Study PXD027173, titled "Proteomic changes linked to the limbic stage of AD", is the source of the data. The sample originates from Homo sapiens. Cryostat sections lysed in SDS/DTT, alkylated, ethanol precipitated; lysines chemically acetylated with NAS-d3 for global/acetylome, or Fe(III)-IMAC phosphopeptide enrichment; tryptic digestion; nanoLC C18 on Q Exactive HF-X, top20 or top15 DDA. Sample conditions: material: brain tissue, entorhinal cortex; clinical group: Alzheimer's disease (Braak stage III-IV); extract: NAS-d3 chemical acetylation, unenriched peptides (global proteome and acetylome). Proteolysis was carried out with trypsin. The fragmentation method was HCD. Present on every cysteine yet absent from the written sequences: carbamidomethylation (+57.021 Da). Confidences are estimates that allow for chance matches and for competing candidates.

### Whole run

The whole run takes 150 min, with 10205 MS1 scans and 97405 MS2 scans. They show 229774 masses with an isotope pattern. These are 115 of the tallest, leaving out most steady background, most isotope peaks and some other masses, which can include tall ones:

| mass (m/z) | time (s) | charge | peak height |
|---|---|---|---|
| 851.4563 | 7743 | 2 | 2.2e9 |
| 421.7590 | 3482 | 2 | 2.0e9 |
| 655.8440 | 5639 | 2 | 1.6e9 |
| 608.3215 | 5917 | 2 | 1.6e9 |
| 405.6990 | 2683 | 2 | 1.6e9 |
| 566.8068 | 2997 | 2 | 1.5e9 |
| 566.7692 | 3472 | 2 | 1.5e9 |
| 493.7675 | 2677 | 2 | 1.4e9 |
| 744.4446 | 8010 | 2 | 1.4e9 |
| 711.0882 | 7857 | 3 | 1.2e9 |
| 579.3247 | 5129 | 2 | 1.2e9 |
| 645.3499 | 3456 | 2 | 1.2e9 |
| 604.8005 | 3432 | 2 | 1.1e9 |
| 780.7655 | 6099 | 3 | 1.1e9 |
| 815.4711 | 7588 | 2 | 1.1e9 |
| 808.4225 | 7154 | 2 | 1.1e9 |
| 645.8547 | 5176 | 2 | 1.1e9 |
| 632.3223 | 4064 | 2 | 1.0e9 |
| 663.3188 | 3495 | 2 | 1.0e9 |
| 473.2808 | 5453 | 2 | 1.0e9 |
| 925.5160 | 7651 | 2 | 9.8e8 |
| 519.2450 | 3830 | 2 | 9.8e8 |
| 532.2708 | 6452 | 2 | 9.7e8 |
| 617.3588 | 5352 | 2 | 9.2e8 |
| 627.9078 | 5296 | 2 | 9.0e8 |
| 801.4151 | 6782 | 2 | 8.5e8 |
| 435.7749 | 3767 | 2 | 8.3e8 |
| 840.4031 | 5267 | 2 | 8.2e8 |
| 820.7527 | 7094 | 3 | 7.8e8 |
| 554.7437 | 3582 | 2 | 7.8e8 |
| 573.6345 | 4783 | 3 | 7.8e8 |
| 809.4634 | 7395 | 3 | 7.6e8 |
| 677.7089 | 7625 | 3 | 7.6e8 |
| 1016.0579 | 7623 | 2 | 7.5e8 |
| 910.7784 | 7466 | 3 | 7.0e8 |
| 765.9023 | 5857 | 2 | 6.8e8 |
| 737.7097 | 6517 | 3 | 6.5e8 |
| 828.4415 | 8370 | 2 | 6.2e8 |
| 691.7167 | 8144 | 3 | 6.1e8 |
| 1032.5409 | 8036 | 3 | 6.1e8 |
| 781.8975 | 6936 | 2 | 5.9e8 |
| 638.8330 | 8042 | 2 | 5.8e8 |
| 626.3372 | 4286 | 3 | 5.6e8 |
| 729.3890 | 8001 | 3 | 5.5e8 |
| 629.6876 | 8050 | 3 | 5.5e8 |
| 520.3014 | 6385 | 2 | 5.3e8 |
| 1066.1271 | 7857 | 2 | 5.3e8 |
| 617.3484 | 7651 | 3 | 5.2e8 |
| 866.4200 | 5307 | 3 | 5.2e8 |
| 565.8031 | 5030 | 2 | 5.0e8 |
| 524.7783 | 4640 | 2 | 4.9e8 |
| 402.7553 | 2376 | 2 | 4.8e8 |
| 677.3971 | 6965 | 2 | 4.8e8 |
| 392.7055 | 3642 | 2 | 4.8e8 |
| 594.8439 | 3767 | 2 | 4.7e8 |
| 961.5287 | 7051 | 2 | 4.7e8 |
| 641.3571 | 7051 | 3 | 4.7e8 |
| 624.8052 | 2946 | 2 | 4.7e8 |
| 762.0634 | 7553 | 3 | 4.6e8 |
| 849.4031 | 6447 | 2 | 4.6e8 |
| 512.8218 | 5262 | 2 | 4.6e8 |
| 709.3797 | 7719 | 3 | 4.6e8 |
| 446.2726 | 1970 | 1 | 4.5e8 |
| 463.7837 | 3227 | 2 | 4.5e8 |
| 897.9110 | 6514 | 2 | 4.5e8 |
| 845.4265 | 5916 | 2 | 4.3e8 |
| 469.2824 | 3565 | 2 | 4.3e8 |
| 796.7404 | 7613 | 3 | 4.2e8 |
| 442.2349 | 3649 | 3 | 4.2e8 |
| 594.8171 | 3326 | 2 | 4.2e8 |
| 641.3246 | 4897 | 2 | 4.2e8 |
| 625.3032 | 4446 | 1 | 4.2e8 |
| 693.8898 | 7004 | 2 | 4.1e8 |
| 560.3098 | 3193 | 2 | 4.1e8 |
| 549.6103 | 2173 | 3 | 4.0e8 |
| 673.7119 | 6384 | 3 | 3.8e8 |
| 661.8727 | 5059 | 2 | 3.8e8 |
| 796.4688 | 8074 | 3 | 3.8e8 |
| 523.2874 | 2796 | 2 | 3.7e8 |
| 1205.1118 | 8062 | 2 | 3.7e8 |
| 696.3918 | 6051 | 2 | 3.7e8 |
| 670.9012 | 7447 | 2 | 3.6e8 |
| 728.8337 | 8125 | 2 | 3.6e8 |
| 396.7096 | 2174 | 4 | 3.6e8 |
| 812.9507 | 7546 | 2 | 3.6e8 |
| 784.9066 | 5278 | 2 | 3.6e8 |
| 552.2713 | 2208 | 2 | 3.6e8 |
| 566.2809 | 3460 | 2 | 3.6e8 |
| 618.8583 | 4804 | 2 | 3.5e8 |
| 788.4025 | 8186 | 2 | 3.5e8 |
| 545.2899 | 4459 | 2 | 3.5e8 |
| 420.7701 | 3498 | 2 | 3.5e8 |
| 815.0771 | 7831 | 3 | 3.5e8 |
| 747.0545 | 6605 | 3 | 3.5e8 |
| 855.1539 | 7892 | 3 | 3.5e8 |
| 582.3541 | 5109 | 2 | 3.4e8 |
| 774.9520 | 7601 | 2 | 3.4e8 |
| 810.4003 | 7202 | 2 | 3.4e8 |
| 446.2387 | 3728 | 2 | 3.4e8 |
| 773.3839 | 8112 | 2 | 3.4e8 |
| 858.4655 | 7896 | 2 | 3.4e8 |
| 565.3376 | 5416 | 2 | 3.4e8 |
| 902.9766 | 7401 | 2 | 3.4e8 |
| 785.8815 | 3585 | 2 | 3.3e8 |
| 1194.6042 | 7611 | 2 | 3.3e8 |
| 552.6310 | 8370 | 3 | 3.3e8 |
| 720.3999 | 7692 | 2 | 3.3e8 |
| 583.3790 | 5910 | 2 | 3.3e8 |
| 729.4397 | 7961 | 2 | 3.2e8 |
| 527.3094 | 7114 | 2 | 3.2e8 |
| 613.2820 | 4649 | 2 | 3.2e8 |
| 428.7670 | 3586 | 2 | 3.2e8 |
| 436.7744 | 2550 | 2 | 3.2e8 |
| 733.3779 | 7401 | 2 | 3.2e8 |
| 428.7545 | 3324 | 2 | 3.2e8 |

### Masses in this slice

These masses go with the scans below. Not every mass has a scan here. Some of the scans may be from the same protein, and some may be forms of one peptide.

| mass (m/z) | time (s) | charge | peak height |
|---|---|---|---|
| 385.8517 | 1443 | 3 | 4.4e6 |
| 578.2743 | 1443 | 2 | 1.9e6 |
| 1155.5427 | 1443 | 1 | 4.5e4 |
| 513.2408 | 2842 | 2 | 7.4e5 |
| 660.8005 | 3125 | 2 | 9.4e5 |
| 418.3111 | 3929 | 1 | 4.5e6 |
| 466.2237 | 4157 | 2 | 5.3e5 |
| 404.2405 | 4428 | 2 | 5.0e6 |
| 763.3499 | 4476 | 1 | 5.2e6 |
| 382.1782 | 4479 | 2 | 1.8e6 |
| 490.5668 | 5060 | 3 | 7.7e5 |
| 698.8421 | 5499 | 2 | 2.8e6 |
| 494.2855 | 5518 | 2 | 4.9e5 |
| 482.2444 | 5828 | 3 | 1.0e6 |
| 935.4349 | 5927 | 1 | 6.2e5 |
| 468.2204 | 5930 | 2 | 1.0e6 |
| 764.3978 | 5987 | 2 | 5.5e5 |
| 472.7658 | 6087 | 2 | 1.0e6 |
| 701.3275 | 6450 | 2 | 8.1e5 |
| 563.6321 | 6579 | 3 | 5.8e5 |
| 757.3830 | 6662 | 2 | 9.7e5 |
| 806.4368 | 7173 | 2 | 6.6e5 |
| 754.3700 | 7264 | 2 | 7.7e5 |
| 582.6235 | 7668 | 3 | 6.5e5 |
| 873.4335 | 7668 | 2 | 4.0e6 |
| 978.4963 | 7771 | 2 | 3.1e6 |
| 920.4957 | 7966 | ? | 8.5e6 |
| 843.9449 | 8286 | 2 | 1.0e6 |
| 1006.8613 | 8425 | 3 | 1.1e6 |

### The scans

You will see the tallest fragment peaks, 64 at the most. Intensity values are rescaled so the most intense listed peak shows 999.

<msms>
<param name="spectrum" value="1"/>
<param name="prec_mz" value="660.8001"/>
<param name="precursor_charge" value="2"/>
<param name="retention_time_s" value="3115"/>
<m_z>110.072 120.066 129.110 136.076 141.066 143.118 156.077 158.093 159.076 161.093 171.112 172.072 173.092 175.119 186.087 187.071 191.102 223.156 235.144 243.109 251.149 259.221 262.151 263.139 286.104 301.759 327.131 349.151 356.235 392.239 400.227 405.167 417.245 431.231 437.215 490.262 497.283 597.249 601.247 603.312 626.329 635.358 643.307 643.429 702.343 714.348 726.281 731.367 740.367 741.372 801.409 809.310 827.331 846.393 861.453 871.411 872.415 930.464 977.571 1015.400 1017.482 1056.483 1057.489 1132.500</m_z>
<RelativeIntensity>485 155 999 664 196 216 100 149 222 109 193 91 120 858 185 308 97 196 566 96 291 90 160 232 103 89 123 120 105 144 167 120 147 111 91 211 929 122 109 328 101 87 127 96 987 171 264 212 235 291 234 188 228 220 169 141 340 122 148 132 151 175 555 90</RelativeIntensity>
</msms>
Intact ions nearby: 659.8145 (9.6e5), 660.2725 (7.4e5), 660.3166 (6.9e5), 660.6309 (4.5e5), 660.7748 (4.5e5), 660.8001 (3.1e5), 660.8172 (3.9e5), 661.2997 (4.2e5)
Suggested sequence: TSDSEVPDVESR
Reliability: 0.99
Protein: Protein phosphatase 1 regulatory subunit 21 (PPP1R21, Q6ZMI0)
Explained peaks:
y1	175.119
y2	262.151
y4	490.262
y6	702.343
y7	801.409
y9	1017.482
y1-NH3	158.093
b3-H2O	286.104
b6-H2O	601.247
a2	161.093

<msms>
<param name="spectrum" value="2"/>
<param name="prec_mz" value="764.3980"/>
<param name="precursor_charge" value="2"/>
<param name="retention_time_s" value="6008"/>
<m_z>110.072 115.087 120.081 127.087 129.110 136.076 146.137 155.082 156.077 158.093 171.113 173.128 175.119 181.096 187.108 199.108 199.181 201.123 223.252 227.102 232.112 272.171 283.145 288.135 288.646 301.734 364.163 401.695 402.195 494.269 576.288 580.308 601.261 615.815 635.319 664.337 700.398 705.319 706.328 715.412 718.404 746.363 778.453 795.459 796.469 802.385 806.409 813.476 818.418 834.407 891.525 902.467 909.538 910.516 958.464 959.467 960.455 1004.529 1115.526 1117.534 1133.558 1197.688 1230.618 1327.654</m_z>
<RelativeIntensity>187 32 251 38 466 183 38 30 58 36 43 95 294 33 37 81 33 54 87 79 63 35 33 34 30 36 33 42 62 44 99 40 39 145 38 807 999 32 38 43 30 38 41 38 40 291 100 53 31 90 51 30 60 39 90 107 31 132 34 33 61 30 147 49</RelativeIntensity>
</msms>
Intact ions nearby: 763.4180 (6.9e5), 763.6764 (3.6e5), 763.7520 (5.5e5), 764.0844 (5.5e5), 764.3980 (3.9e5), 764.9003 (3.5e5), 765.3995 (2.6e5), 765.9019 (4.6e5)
Suggested sequence: SIPPEGLAQSELMR
Reliability: 0.90
Protein: Phenylalanine--tRNA ligase alpha subunit (FARSA, Q9Y285)
Explained peaks:
y1	175.119
y5	635.319
y7	834.407
y9	1004.529
y10	1133.558
y11	1230.618
y11^2	615.815
y12	1327.654
y12^2	664.337
b2	201.123
y1-NH3	158.093
y6-NH3	746.363
a2	173.128

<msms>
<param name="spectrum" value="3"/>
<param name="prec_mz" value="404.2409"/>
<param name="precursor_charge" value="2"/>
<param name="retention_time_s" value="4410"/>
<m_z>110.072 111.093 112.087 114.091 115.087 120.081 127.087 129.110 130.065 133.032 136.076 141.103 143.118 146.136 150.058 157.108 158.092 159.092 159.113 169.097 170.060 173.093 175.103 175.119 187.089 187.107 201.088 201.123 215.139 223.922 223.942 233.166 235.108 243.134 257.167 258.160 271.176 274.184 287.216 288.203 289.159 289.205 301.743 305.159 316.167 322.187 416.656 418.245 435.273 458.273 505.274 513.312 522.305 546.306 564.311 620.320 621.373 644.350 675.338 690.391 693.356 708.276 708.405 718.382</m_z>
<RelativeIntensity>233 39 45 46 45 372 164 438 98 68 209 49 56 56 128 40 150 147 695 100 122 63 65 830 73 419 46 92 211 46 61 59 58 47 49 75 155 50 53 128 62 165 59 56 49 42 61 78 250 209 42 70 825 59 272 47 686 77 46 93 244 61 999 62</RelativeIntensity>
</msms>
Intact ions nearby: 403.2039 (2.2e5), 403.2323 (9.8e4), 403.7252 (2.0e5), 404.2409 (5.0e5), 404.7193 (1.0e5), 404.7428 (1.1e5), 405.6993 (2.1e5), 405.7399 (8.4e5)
Suggested sequence: VSVSFIR
Reliability: 0.98
Protein: Unconventional myosin-Va (MYO5A, Q9Y4I1)
Explained peaks:
y1	175.119
y2	288.203
y3	435.273
y4	522.305
y5	621.373
y6	708.405
b2	187.107
y1-H2O	157.108
y1-NH3	158.092
y2-NH3	271.176
y3-NH3	418.245
y4-NH3	505.274
y6-H2O	690.391
b2-H2O	169.097
a2	159.113
int(SF)	235.108
imm(R-NH3)	112.087
imm(F)	120.081

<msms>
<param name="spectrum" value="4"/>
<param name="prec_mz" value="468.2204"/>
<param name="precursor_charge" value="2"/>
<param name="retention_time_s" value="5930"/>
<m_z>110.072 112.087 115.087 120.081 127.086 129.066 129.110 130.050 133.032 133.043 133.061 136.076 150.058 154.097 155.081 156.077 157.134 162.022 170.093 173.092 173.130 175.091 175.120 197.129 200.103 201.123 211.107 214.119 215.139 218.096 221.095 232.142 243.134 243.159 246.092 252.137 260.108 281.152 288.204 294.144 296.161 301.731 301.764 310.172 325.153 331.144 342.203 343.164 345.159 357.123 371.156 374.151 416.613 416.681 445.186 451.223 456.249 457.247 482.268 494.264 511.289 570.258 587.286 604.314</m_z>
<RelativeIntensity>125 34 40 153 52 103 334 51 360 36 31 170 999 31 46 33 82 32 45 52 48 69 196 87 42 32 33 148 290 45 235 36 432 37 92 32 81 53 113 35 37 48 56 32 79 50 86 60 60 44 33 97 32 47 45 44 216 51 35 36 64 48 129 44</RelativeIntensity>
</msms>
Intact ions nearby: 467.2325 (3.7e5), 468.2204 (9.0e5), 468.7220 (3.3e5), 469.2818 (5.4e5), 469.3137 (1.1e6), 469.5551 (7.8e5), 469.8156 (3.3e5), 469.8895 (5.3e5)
Suggested sequence: LEVNMQAM
Reliability: 0.99
Protein: Myosin-10 (MYH10, P35580)
Explained peaks:
y1	150.058
y2	221.095
b2	243.134
b3	342.203
b4	456.249
b5	587.286
y3-H2O	331.144
b5-NH3	570.258
a2	215.139
int(EVN-H2O)	325.153
int(EVN)	343.164
int(VNM)	345.159
int(NMQ)	374.151
int(NMQA)	445.186

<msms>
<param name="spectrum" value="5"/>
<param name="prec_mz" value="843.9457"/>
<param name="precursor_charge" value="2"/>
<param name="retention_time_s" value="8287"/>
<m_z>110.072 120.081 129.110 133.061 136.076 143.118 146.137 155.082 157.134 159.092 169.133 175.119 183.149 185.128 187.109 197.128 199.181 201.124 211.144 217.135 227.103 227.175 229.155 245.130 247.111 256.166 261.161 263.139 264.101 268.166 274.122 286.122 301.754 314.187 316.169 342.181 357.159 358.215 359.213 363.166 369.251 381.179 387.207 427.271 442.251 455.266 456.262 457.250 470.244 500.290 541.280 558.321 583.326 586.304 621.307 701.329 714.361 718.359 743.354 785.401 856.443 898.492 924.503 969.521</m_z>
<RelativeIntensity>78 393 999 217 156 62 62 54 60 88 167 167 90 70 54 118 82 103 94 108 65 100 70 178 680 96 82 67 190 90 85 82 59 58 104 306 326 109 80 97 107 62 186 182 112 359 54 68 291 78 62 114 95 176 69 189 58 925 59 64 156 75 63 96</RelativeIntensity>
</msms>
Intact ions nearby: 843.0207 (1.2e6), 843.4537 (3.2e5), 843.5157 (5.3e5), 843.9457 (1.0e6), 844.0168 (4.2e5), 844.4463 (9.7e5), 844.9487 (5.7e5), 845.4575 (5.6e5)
Suggested sequence: ILMAAPGMAIPPFIMN
Reliability: 0.99
Protein: Sideroflexin-1 (SFXN1, Q9H9B4)
Explained peaks:
y1	133.061
y2	264.101
y5	621.307
y6	718.359
b2	227.175
b3	358.215
b5	500.290
b8	785.401
b9	856.443
b10	969.521
y6-NH3	701.329
a2	199.181
int(MAA)	274.122
int(PGM)	286.122
int(LMA)	316.169
int(PPF)	342.181
int(APGM)	357.159
int(LMAA)	387.207
int(IPPF)	455.266
int(PGMAI)	470.244
int(PPFIM)	586.304
imm(F)	120.081

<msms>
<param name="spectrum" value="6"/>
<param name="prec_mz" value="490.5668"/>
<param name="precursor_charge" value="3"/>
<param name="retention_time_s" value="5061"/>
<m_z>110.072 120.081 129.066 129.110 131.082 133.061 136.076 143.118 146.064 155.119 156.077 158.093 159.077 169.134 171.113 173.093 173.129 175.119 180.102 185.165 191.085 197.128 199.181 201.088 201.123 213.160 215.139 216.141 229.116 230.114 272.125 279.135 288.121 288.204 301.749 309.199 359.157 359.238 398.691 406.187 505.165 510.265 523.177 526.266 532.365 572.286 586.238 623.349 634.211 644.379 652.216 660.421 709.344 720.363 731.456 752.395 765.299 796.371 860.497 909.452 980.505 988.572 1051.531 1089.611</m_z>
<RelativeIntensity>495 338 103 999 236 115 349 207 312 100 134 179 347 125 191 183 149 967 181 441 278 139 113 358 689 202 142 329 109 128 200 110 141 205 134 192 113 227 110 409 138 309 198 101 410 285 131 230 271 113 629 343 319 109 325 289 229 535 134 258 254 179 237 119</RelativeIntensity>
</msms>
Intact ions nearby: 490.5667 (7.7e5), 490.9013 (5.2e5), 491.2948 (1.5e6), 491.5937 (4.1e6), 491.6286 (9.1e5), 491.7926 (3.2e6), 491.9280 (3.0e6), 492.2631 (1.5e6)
Suggested sequence: MSAEAALSHSYFR
Reliability: 0.99
Protein: Cyclin-dependent kinase 18 (CDK18, Q07002)
Explained peaks:
y1	175.119
y4	572.286
y5	709.344
y6	796.371
y6^2	398.691
y7	909.452
y8	980.505
y9	1051.531
y9^2	526.266
y1-NH3	158.093
a2	191.085
int(AEA)	272.125
int(SAE)	288.121
int(SAEA)	359.157
imm(H)	110.072
imm(F)	120.081
imm(Y)	136.076

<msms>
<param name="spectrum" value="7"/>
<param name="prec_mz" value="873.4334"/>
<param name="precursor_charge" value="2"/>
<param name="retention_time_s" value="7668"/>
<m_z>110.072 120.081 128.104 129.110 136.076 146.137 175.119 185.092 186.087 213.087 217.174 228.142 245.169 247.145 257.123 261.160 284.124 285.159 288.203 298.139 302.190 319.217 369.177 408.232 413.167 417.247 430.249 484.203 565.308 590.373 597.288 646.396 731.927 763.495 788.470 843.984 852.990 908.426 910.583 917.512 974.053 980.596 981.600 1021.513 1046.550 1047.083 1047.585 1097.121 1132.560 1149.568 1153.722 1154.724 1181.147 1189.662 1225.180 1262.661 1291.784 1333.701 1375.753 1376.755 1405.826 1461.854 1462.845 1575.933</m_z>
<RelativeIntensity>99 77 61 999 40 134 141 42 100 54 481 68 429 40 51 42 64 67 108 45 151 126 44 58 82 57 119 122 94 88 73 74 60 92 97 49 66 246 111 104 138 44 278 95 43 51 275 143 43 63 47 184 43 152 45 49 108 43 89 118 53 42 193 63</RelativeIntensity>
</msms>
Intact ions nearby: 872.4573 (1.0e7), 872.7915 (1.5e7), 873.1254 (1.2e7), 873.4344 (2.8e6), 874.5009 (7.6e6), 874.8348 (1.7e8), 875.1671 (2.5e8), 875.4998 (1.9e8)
Suggested sequence: DPAEALQLPMDYVQR
Reliability: 0.99
Protein: Phenylalanine--tRNA ligase alpha subunit (FARSA, Q9Y285)
Explained peaks:
y1	175.119
y4	565.308
y7	908.426
y8	1021.513
y9	1149.568
y10	1262.661
y11	1333.701
b2	213.087
b3	284.124
b4	413.167
b5	484.203
b6	597.288
a2	185.092
imm(Y)	136.076

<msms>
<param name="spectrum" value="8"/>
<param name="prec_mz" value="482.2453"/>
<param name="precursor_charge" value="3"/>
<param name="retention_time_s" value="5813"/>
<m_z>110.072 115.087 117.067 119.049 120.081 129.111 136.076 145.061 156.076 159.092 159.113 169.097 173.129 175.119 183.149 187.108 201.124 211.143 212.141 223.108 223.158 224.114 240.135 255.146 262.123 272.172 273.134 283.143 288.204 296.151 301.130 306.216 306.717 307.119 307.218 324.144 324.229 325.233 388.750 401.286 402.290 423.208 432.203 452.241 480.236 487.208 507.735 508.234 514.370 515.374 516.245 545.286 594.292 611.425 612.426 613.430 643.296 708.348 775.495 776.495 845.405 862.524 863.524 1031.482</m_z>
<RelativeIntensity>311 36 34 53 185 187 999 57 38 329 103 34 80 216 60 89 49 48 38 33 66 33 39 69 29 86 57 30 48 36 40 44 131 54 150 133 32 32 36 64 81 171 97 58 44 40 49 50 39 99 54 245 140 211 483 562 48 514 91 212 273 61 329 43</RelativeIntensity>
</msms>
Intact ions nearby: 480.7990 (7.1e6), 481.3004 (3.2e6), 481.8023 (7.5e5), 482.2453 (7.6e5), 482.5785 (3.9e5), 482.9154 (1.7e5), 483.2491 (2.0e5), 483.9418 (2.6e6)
Suggested sequence: GSIGVWHYICPR
Reliability: 0.99
Protein: Sodium-dependent neutral amino acid transporter SLC6A17 (SLC6A17, Q9H1V8)
Explained peaks:
y1	175.119
y2	272.172
y3	432.203
y4	545.286
y5	708.348
y6	845.405
y6^2	423.208
y7	1031.482
y7^2	516.245
y9^2	594.292
b2	145.061
y2-NH3	255.146
y7-NH3^2	507.735
b3-H2O	240.135
a2	117.067
int(SI-CO)	173.129
int(SI)	201.124
int(HY-CO)	273.134
int(WH-CO)	296.151
int(HY)	301.130
int(WH)	324.144
int(GVWH)	480.236
int(WHY)	487.208
imm(H)	110.072
imm(Y)	136.076
imm(W)	159.092
y7-NH3^2 13C	508.234

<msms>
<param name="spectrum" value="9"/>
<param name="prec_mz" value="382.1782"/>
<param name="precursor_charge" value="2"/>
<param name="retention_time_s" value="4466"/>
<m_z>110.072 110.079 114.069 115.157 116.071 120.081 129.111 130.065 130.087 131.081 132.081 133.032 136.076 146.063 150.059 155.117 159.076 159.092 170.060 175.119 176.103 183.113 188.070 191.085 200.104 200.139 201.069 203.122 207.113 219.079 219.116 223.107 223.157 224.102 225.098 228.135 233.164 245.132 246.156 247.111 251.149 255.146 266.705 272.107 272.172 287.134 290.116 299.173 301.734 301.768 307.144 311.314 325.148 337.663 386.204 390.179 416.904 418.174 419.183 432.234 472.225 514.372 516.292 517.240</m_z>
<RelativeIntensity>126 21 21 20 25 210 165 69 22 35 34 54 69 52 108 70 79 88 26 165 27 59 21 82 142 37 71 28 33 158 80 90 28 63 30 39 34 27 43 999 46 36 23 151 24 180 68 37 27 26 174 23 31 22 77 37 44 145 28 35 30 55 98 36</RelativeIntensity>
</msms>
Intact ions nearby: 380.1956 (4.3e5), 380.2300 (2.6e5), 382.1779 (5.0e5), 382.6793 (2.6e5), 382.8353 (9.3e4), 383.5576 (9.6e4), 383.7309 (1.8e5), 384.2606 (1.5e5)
Suggested sequence: MSAQVPM
Reliability: 0.90
Protein: Sideroflexin-1 (SFXN1, Q9H9B4) (or a close relative)
Explained peaks:
y1	150.059
y2	247.111
b2	219.079
b3	290.116
b4	418.174
b5	517.240
b2-H2O	201.069
b3-H2O	272.107
a2	191.085
a4	390.179
int(SAQ)	287.134
int(AQV)	299.173
int(SAQV)	386.204

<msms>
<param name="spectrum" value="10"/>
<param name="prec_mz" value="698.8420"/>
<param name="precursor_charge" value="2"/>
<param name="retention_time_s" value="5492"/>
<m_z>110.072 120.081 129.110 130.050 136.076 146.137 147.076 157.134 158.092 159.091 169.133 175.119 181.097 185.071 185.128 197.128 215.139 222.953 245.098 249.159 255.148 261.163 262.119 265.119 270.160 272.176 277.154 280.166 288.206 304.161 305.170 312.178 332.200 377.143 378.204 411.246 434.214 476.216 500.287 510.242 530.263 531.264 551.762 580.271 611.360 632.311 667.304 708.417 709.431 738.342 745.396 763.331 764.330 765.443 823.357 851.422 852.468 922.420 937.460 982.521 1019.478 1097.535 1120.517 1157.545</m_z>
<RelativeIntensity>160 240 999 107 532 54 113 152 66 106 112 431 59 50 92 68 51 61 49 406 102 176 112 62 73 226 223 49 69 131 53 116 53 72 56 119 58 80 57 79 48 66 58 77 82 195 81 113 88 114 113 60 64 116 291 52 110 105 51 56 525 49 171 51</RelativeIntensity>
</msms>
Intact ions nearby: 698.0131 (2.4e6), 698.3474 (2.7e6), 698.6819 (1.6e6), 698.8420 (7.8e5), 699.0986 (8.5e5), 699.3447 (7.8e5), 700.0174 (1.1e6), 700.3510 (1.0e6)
Suggested sequence: LYTPVNEFEER
Reliability: 0.99
Protein: Unconventional myosin-Va (MYO5A, Q9Y4I1)
Explained peaks:
y1	175.119
y2	304.161
y4	580.271
y6	823.357
y7	922.420
y8	1019.478
y8^2	510.242
y9	1120.517
b2	277.154
b3	378.204
y1-NH3	158.092
y9-H2O^2	551.762
a2	249.159
imm(F)	120.081
imm(Y)	136.076

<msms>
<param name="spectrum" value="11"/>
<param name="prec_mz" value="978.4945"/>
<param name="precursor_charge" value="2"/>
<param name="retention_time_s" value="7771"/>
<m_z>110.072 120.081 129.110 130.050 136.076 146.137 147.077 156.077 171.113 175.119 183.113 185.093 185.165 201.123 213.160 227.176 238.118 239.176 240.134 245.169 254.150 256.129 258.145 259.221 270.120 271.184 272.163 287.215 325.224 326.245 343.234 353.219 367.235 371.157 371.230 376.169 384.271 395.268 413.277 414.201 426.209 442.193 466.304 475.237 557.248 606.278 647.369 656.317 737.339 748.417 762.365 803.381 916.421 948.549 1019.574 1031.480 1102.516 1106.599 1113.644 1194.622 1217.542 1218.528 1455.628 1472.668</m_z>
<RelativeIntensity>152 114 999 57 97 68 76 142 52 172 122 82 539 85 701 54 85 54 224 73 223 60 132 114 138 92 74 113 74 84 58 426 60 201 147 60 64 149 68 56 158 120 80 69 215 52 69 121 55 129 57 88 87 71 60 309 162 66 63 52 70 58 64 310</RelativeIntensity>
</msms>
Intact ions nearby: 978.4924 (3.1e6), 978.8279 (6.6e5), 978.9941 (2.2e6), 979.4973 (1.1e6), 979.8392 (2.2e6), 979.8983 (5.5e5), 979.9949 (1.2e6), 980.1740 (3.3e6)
Suggested sequence: VIISAPSADAPMFVMGVNH
Reliability: 0.99
Protein: Glyceraldehyde-3-phosphate dehydrogenase (GAPDH, P04406)
Explained peaks:
y1	156.077
y2	270.120
y4	426.209
y5	557.248
y6	656.317
y7	803.381
y9	1031.480
y10	1102.516
y11	1217.542
y14	1472.668
b2	213.160
b3	326.245
b4	413.277
y14-NH3	1455.628
b4-H2O	395.268
b5-H2O	466.304
a2	185.165
int(IS-H2O)	183.113
int(PS)	185.093
int(IS)	201.123
int(II)	227.176
int(SAP-H2O)	238.118
int(ISA-H2O)	254.150
int(SAP)	256.129
int(ISA)	272.163
int(PSAD)	371.157
int(PMF)	376.169
int(PSADA)	442.193
int(PMFV)	475.237
int(PMFVM)	606.278
imm(H)	110.072
imm(F)	120.081

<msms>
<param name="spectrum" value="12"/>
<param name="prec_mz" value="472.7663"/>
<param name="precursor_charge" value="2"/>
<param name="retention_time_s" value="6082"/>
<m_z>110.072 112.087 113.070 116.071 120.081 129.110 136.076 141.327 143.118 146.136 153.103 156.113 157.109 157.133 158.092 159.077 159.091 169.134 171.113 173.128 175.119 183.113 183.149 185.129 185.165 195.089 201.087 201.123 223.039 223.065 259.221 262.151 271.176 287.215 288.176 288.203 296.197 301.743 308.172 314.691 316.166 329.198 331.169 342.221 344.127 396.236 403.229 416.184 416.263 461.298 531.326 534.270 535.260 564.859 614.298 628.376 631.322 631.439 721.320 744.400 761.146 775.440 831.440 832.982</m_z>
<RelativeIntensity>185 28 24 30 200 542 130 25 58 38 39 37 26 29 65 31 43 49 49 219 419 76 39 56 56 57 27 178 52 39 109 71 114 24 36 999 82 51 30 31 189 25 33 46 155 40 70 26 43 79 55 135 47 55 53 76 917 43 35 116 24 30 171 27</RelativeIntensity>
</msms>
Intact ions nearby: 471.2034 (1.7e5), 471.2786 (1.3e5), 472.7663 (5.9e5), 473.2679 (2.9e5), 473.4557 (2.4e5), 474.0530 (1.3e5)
Suggested sequence: LSLPMDIR
Reliability: 0.99
Protein: Cyclin-dependent kinase 18 (CDK18, Q07002)
Explained peaks:
y1	175.119
y2	288.203
y3	403.229
y4	534.270
y5	631.322
y5^2	316.166
y6	744.400
y7	831.440
b2	201.123
y1-H2O	157.109
y1-NH3	158.092
y2-NH3	271.176
y5-NH3	614.298
b2-H2O	183.113
b3-H2O	296.197
a2	173.128
int(PMD)	344.127
imm(R-NH3)	112.087

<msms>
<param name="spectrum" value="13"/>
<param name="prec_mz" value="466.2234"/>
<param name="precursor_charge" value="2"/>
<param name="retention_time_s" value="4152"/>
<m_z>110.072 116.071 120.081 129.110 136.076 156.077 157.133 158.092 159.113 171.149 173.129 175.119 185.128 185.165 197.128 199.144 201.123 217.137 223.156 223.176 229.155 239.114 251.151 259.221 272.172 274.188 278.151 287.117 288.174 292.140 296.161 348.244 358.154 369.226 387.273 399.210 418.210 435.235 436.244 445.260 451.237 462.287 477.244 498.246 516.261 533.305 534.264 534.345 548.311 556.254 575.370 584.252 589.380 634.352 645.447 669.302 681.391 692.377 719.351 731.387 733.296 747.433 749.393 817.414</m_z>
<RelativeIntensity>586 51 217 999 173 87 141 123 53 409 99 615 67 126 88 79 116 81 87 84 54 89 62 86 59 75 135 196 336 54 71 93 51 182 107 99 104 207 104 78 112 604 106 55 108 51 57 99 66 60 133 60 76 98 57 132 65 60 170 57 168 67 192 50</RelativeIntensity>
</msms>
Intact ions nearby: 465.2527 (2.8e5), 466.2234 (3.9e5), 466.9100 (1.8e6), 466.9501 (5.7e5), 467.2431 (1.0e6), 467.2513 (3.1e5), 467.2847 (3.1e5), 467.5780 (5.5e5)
Suggested sequence: VVDLM(ox)AHM
Reliability: 0.25
Protein: Glyceraldehyde-3-phosphate dehydrogenase (GAPDH, P04406), if the peptide is right
Explained peaks:
y2	287.117
y3	358.154
y6	733.296
b2	199.144
y6-CH4SO	669.302
b3-H2O	296.161
a2	171.149
imm(H)	110.072

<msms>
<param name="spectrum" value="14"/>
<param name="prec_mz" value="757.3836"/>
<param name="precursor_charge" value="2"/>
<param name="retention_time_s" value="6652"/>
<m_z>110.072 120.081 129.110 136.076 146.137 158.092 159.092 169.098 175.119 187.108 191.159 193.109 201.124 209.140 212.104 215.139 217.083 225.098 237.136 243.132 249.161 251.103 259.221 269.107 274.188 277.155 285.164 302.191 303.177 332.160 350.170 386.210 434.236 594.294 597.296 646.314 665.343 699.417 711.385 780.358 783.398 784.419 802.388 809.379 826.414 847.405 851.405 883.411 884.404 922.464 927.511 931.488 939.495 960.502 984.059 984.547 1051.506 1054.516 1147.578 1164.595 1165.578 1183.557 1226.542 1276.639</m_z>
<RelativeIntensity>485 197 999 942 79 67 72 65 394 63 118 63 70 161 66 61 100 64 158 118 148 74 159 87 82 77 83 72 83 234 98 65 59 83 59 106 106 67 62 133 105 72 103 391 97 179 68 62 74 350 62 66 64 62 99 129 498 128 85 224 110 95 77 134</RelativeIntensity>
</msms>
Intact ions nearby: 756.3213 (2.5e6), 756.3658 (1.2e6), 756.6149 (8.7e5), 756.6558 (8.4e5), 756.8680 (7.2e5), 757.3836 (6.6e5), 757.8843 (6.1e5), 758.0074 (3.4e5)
Suggested sequence: VSYLEIYNEEVR
Reliability: 0.99
Protein: Kinesin-like protein KIF3A (KIF3A, Q9Y496)
Explained peaks:
y1	175.119
y2	274.188
y5	646.314
y6	809.379
y7	922.464
y8	1051.506
y9	1164.595
b2	187.108
b3	350.170
y1-NH3	158.092
b2-H2O	169.098
b3-H2O	332.160
imm(Y)	136.076

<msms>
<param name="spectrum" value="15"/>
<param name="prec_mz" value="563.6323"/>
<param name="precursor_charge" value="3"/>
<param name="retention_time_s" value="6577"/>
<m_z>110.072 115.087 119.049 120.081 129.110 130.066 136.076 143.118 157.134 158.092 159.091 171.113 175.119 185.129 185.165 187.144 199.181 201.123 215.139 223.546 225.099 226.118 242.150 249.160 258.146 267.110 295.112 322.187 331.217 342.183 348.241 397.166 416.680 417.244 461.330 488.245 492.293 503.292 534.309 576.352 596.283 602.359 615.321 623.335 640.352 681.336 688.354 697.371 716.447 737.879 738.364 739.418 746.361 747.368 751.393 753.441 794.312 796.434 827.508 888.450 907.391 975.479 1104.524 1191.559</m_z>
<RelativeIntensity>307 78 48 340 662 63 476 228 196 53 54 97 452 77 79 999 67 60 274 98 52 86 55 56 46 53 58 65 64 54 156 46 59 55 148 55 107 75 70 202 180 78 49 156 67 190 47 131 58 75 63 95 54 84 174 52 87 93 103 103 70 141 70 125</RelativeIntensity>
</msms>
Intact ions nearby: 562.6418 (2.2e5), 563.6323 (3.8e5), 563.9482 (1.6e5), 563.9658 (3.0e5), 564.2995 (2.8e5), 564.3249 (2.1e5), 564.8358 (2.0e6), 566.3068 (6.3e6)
Suggested sequence: TLLGISESHQMGIFR
Reliability: 0.99
Protein: Unconventional myosin-Va (MYO5A, Q9Y4I1)
Explained peaks:
y1	175.119
y2	322.187
y4	492.293
y5	623.335
y6	751.393
y7	888.450
y8	975.479
y8^2	488.245
y9	1104.524
y10	1191.559
y10^2	596.283
y12^2	681.336
y13^2	737.879
b2	215.139
y1-NH3	158.092
a2	187.144
int(LG-CO)	143.118
int(LG)	171.113
int(IS)	201.123
int(SH)	225.099
int(GIS)	258.146
int(HQM)	397.166
imm(H)	110.072
imm(F)	120.081

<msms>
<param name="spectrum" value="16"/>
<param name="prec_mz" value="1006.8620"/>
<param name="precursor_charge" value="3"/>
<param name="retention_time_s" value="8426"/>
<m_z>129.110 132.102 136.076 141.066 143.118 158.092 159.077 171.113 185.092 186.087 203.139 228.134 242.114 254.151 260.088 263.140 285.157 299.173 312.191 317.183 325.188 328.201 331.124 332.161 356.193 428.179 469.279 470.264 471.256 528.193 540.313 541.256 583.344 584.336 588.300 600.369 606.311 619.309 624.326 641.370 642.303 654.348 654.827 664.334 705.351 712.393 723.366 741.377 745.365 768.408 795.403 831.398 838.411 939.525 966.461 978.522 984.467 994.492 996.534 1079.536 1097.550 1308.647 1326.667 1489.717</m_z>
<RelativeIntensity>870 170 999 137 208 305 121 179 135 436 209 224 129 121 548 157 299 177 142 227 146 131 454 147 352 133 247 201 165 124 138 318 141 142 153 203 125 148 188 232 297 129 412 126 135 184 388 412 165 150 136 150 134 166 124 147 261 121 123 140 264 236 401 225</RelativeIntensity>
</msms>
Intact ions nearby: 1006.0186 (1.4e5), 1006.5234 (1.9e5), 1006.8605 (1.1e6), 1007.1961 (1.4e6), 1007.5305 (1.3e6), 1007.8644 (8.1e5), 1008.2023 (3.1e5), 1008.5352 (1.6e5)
Suggested sequence: SGDAPLTVNELGTAYVSATTGAVATALGLNAL
Reliability: 0.90
Protein: Sideroflexin-1 (SFXN1, Q9H9B4)
Explained peaks:
y1	132.102
y2	203.139
y3	317.183
y6	600.369
b3	260.088
b4	331.124
b5	428.179
b6	541.256
b7	642.303
b8	741.377
b10	984.467
b11	1097.550
b14	1326.667
b15	1489.717
y3-H2O	299.173
y5-NH3	470.264
y6-NH3	583.344
b8-H2O	723.366
b10-H2O	966.461
b11-H2O	1079.536
b14-H2O	1308.647
int(GT-H2O)	141.066
int(LG-CO)	143.118
int(NA-CO)	158.092
int(GT)	159.077
int(LG)	171.113
int(NA)	186.087
int(LN)	228.134
int(YV)	263.140
int(GLN)	285.157
int(PLT)	312.191
int(GLNA)	356.193
int(PLTVNE)	654.348
imm(Y)	136.076

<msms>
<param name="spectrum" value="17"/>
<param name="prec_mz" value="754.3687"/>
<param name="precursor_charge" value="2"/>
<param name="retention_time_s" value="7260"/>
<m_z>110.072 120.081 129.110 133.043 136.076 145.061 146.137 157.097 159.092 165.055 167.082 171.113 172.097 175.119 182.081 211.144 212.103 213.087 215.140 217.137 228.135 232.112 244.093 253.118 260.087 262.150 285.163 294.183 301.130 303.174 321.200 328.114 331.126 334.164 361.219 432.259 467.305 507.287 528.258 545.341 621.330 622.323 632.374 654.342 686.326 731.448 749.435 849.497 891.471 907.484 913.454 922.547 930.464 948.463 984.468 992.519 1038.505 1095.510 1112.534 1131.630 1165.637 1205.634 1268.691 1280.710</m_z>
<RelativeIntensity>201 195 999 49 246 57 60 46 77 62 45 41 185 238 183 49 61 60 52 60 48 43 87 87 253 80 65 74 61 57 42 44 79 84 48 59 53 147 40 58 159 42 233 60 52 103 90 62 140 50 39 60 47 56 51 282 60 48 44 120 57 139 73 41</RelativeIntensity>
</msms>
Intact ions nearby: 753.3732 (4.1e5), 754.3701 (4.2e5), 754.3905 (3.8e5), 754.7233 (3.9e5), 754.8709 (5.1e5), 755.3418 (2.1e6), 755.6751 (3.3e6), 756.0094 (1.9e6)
Compared with scan 16, this peptide measures about 1510.84 Da lighter. Shared peaks include scan 16's b3, b4 and b10.
Suggested sequence: SGDAPLTVNELGTAY
Reliability: 0.85
Protein: Sideroflexin-1 (SFXN1, Q9H9B4)
Explained peaks:
y1	182.081
y2	253.118
b2	145.061
b3	260.087
b4	331.126
b10	984.468
imm(Y)	136.076

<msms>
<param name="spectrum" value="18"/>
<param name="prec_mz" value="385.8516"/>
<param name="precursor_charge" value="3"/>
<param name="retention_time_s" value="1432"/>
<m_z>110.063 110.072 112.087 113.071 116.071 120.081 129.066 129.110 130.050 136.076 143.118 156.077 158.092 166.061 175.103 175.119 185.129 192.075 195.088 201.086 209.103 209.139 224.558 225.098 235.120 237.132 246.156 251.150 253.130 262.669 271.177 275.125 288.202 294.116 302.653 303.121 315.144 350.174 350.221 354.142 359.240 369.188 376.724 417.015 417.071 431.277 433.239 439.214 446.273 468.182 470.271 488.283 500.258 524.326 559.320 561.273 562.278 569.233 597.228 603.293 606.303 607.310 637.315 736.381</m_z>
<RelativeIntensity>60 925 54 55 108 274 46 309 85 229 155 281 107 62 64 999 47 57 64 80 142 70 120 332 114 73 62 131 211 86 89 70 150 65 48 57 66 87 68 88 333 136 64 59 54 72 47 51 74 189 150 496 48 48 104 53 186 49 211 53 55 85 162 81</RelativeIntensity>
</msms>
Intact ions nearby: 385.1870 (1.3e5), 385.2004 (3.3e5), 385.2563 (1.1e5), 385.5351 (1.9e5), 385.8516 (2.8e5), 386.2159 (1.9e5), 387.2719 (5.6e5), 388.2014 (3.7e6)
Suggested sequence: SHENEAEALR
Reliability: 0.99
Protein: Unconventional myosin-Va (MYO5A, Q9Y4I1)
Explained peaks:
y1	175.119
y2	288.202
y3	359.240
y4	488.283
y5	559.320
b2	225.098
b3	354.142
b4	468.182
b5	597.228
y1-NH3	158.092
y2-NH3	271.177
y4-H2O	470.271
a5	569.233
int(AL)	185.129
int(EA)	201.086
imm(H)	110.072
imm(R-NH3)	112.087

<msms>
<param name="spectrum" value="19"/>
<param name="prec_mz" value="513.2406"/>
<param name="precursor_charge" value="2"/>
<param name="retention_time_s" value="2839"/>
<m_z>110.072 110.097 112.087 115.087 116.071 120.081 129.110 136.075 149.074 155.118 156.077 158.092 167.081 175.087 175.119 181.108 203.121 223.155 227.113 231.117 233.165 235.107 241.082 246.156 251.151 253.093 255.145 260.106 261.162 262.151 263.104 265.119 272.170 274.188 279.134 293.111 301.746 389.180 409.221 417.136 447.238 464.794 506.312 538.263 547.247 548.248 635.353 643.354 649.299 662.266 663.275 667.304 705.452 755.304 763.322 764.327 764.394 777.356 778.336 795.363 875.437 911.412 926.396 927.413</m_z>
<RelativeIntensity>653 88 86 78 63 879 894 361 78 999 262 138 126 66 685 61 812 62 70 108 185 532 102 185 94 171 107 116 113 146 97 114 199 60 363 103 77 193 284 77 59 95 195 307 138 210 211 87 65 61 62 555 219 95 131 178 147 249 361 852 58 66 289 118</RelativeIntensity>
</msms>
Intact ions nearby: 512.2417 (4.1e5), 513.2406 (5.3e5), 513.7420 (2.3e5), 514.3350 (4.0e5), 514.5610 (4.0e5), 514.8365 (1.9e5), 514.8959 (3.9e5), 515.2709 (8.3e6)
Suggested sequence: VMQEEFSR
Reliability: 0.99
Protein: Protein disulfide-isomerase A3 (PDIA3, P30101)
Explained peaks:
y1	175.119
y2	262.151
y3	409.221
y4	538.263
y5	667.304
y6	795.363
y7	926.396
b2	231.117
b6	764.327
y1-NH3	158.092
y5-H2O	649.299
y6-H2O	777.356
y6-NH3	778.336
y6-H2O^2	389.180
a2	203.121
int(FS)	235.107
int(MQ)	260.106
imm(R-NH3)	112.087
imm(F)	120.081

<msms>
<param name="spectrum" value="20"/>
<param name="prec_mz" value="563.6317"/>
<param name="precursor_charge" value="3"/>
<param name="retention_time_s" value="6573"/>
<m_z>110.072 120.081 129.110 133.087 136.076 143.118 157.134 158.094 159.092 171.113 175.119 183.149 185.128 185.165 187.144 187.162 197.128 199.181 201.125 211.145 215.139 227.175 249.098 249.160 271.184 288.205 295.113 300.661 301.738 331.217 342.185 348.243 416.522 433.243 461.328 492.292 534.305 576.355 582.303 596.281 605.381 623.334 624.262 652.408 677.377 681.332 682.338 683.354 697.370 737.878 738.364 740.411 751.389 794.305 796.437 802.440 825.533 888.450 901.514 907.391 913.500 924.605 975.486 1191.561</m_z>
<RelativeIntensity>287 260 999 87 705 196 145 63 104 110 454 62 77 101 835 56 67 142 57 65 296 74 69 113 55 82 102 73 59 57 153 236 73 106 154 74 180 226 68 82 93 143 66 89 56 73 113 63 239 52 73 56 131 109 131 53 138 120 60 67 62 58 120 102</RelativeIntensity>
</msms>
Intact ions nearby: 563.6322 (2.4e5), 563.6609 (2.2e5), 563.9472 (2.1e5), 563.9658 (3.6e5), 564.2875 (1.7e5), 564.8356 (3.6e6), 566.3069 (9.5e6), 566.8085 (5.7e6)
Same precursor as scan 15 and at about the same time. Recurring here: scan 15's y5, y6, y7, y8, y10, y10^2, y12^2 and y13^2.
Suggested sequence: TLLGISESHQMGIFR
Reliability: 0.99
Protein: Unconventional myosin-Va (MYO5A, Q9Y4I1)
Explained peaks:
y1	175.119
y4	492.292
y5	623.334
y6	751.389
y7	888.450
y8	975.486
y10	1191.561
y10^2	596.281
y12^2	681.332
y13^2	737.878
b2	215.139
y1-NH3	158.094
b2-H2O	197.128
a2	187.144
imm(H)	110.072
imm(F)	120.081

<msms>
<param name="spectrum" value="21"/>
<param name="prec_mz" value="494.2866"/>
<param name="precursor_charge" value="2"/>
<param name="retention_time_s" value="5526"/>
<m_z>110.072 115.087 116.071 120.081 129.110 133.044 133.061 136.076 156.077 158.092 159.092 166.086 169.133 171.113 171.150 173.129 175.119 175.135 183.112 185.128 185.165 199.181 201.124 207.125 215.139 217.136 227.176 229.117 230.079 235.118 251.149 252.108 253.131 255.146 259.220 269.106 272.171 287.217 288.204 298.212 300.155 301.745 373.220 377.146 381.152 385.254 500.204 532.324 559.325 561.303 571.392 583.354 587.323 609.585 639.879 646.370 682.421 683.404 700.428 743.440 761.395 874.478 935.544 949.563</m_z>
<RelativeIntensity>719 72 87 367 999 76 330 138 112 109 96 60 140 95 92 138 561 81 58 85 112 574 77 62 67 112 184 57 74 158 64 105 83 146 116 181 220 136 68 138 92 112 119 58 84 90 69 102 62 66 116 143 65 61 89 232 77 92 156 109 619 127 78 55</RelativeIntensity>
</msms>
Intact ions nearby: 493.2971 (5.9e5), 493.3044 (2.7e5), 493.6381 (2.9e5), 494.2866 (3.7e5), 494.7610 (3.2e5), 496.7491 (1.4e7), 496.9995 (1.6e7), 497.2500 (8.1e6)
Suggested sequence: IIDNFIPR
Reliability: 0.98
Protein: Kinesin-like protein KIF3A (KIF3A, Q9Y496)
Explained peaks:
y1	175.119
y2	272.171
y3	385.254
y4	532.324
y5	646.370
y6	761.395
y7	874.478
b2	227.176
y1-NH3	158.092
y2-NH3	255.146
a2	199.181
int(DNF)	377.146
imm(F)	120.081

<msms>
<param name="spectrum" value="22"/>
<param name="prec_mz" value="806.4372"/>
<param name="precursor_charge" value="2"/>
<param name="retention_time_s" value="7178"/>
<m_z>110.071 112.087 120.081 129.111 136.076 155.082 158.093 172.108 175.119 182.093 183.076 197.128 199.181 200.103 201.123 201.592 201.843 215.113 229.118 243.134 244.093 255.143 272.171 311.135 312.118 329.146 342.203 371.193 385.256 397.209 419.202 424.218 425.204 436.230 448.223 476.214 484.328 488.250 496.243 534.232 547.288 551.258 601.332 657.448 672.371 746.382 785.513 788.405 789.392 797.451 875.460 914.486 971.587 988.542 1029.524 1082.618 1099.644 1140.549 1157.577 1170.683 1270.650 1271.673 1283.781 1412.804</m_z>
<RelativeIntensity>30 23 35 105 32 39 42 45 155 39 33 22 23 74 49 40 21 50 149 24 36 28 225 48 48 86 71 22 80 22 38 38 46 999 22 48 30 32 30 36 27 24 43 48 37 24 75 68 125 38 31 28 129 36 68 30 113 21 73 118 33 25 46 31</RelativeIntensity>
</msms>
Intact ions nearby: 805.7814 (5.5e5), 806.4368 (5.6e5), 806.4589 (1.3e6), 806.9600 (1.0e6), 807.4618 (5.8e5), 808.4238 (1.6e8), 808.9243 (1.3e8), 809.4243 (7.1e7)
Suggested sequence: VELLQDELALSEPR
Reliability: 0.99
Protein: Protein phosphatase 1 regulatory subunit 21 (PPP1R21, Q6ZMI0)
Explained peaks:
y1	175.119
y2	272.171
y4	488.250
y5	601.332
y6	672.371
y8	914.486
y9	1029.524
y10	1157.577
y11	1270.650
b2	229.118
b3	342.203
y1-NH3	158.093
y2-NH3	255.143
y10-NH3	1140.549
a2	201.123
imm(R-NH3)	112.087

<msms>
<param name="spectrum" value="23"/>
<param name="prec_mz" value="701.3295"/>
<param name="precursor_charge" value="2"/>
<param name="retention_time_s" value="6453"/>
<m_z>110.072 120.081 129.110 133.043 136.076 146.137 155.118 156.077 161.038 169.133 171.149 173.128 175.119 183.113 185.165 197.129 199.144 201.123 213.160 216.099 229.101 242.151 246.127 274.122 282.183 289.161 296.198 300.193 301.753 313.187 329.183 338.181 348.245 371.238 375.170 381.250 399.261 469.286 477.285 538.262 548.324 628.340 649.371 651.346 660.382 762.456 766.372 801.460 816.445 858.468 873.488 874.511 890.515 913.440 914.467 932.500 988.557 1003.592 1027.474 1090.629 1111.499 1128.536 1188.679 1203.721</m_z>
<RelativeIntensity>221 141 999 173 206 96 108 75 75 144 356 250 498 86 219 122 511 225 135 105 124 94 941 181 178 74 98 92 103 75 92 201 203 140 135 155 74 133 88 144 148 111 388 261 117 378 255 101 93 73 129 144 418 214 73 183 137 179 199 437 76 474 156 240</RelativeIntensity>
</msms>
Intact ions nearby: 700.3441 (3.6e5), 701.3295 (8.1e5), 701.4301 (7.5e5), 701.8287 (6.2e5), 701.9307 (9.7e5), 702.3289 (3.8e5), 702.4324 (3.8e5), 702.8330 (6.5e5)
Suggested sequence: CLTNFDLAEYR
Reliability: 0.99
Protein: Unconventional myosin-Va (MYO5A, Q9Y4I1)
Explained peaks:
y1	175.119
y2	338.181
y4	538.262
y5	651.346
y6	766.372
y7	913.440
y8	1027.474
y9	1128.536
b2	274.122
b3	375.170
y9-NH3	1111.499
a1	133.043
a2	246.127
int(LTN)	329.183
imm(F)	120.081
imm(Y)	136.076

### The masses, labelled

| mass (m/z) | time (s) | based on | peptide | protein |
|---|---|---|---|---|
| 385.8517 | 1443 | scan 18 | SHENEAEALR | MYO5A |
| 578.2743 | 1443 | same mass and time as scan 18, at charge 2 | SHENEAEALR | MYO5A |
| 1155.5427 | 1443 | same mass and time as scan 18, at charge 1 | SHENEAEALR | MYO5A |
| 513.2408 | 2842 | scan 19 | VMQEEFSR | PDIA3 |
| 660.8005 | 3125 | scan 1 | TSDSEVPDVESR | PPP1R21 |
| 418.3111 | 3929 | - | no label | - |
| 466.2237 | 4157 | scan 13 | VVDLM(ox)AHM (only a guess) | GAPDH, if the peptide is right |
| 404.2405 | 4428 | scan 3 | VSVSFIR | MYO5A |
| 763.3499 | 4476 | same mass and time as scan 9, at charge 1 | MSAQVPM | SFXN1 (or a close relative) |
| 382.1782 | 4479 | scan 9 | MSAQVPM | SFXN1 (or a close relative) |
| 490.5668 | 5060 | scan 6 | MSAEAALSHSYFR | CDK18 |
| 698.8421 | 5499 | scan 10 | LYTPVNEFEER | MYO5A |
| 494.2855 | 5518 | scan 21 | IIDNFIPR | KIF3A |
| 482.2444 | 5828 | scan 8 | GSIGVWHYICPR | SLC6A17 |
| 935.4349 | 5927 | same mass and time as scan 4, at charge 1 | LEVNMQAM | MYH10 |
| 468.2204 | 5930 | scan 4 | LEVNMQAM | MYH10 |
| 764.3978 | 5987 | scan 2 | SIPPEGLAQSELMR | FARSA |
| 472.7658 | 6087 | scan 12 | LSLPMDIR | CDK18 |
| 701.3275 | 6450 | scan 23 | CLTNFDLAEYR | MYO5A |
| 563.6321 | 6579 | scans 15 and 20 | TLLGISESHQMGIFR | MYO5A |
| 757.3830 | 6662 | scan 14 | VSYLEIYNEEVR | KIF3A |
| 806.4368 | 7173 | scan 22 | VELLQDELALSEPR | PPP1R21 |
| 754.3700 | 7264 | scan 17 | SGDAPLTVNELGTAY | SFXN1 |
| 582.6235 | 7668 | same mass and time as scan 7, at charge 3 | DPAEALQLPMDYVQR | FARSA |
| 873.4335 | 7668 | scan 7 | DPAEALQLPMDYVQR | FARSA |
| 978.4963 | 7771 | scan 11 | VIISAPSADAPMFVMGVNH | GAPDH |
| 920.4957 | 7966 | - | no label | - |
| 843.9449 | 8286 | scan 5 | ILMAAPGMAIPPFIMN | SFXN1 |
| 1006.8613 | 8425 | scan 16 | SGDAPLTVNELGTAYVSATTGAVATALGLNAL | SFXN1 |

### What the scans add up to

- Scans 1 and 22: 2 peptides of Protein phosphatase 1 regulatory subunit 21 (PPP1R21, Q6ZMI0). These scans cover residues 73-86 and 652-663 of its 780 residues.
- Scans 2 and 7: 2 peptides of Phenylalanine--tRNA ligase alpha subunit (FARSA, Q9Y285). These scans cover residues 83-96 and 281-295 of its 508 residues.
- Scans 3, 10, 15, 18, 20 and 23: 5 peptides of Unconventional myosin-Va (MYO5A, Q9Y4I1). These scans cover residues 313-327, 1359-1368, 1589-1599 and 1785-1802 of its 1855 residues.
- Scans 5, 9, 16 and 17: 4 peptides of Sideroflexin-1 (SFXN1, Q9H9B4). These scans cover residues 93-99, 137-168 and 234-249 of its 322 residues. 1 of the peptides could also come from a close relative.
- Scans 6 and 12: 2 peptides of Cyclin-dependent kinase 18 (CDK18, Q07002). These scans cover residues 97-104 and 414-426 of its 474 residues.
- Scans 14 and 21: 2 peptides of Kinesin-like protein KIF3A (KIF3A, Q9Y496). These scans cover residues 147-158 and 591-598 of its 699 residues.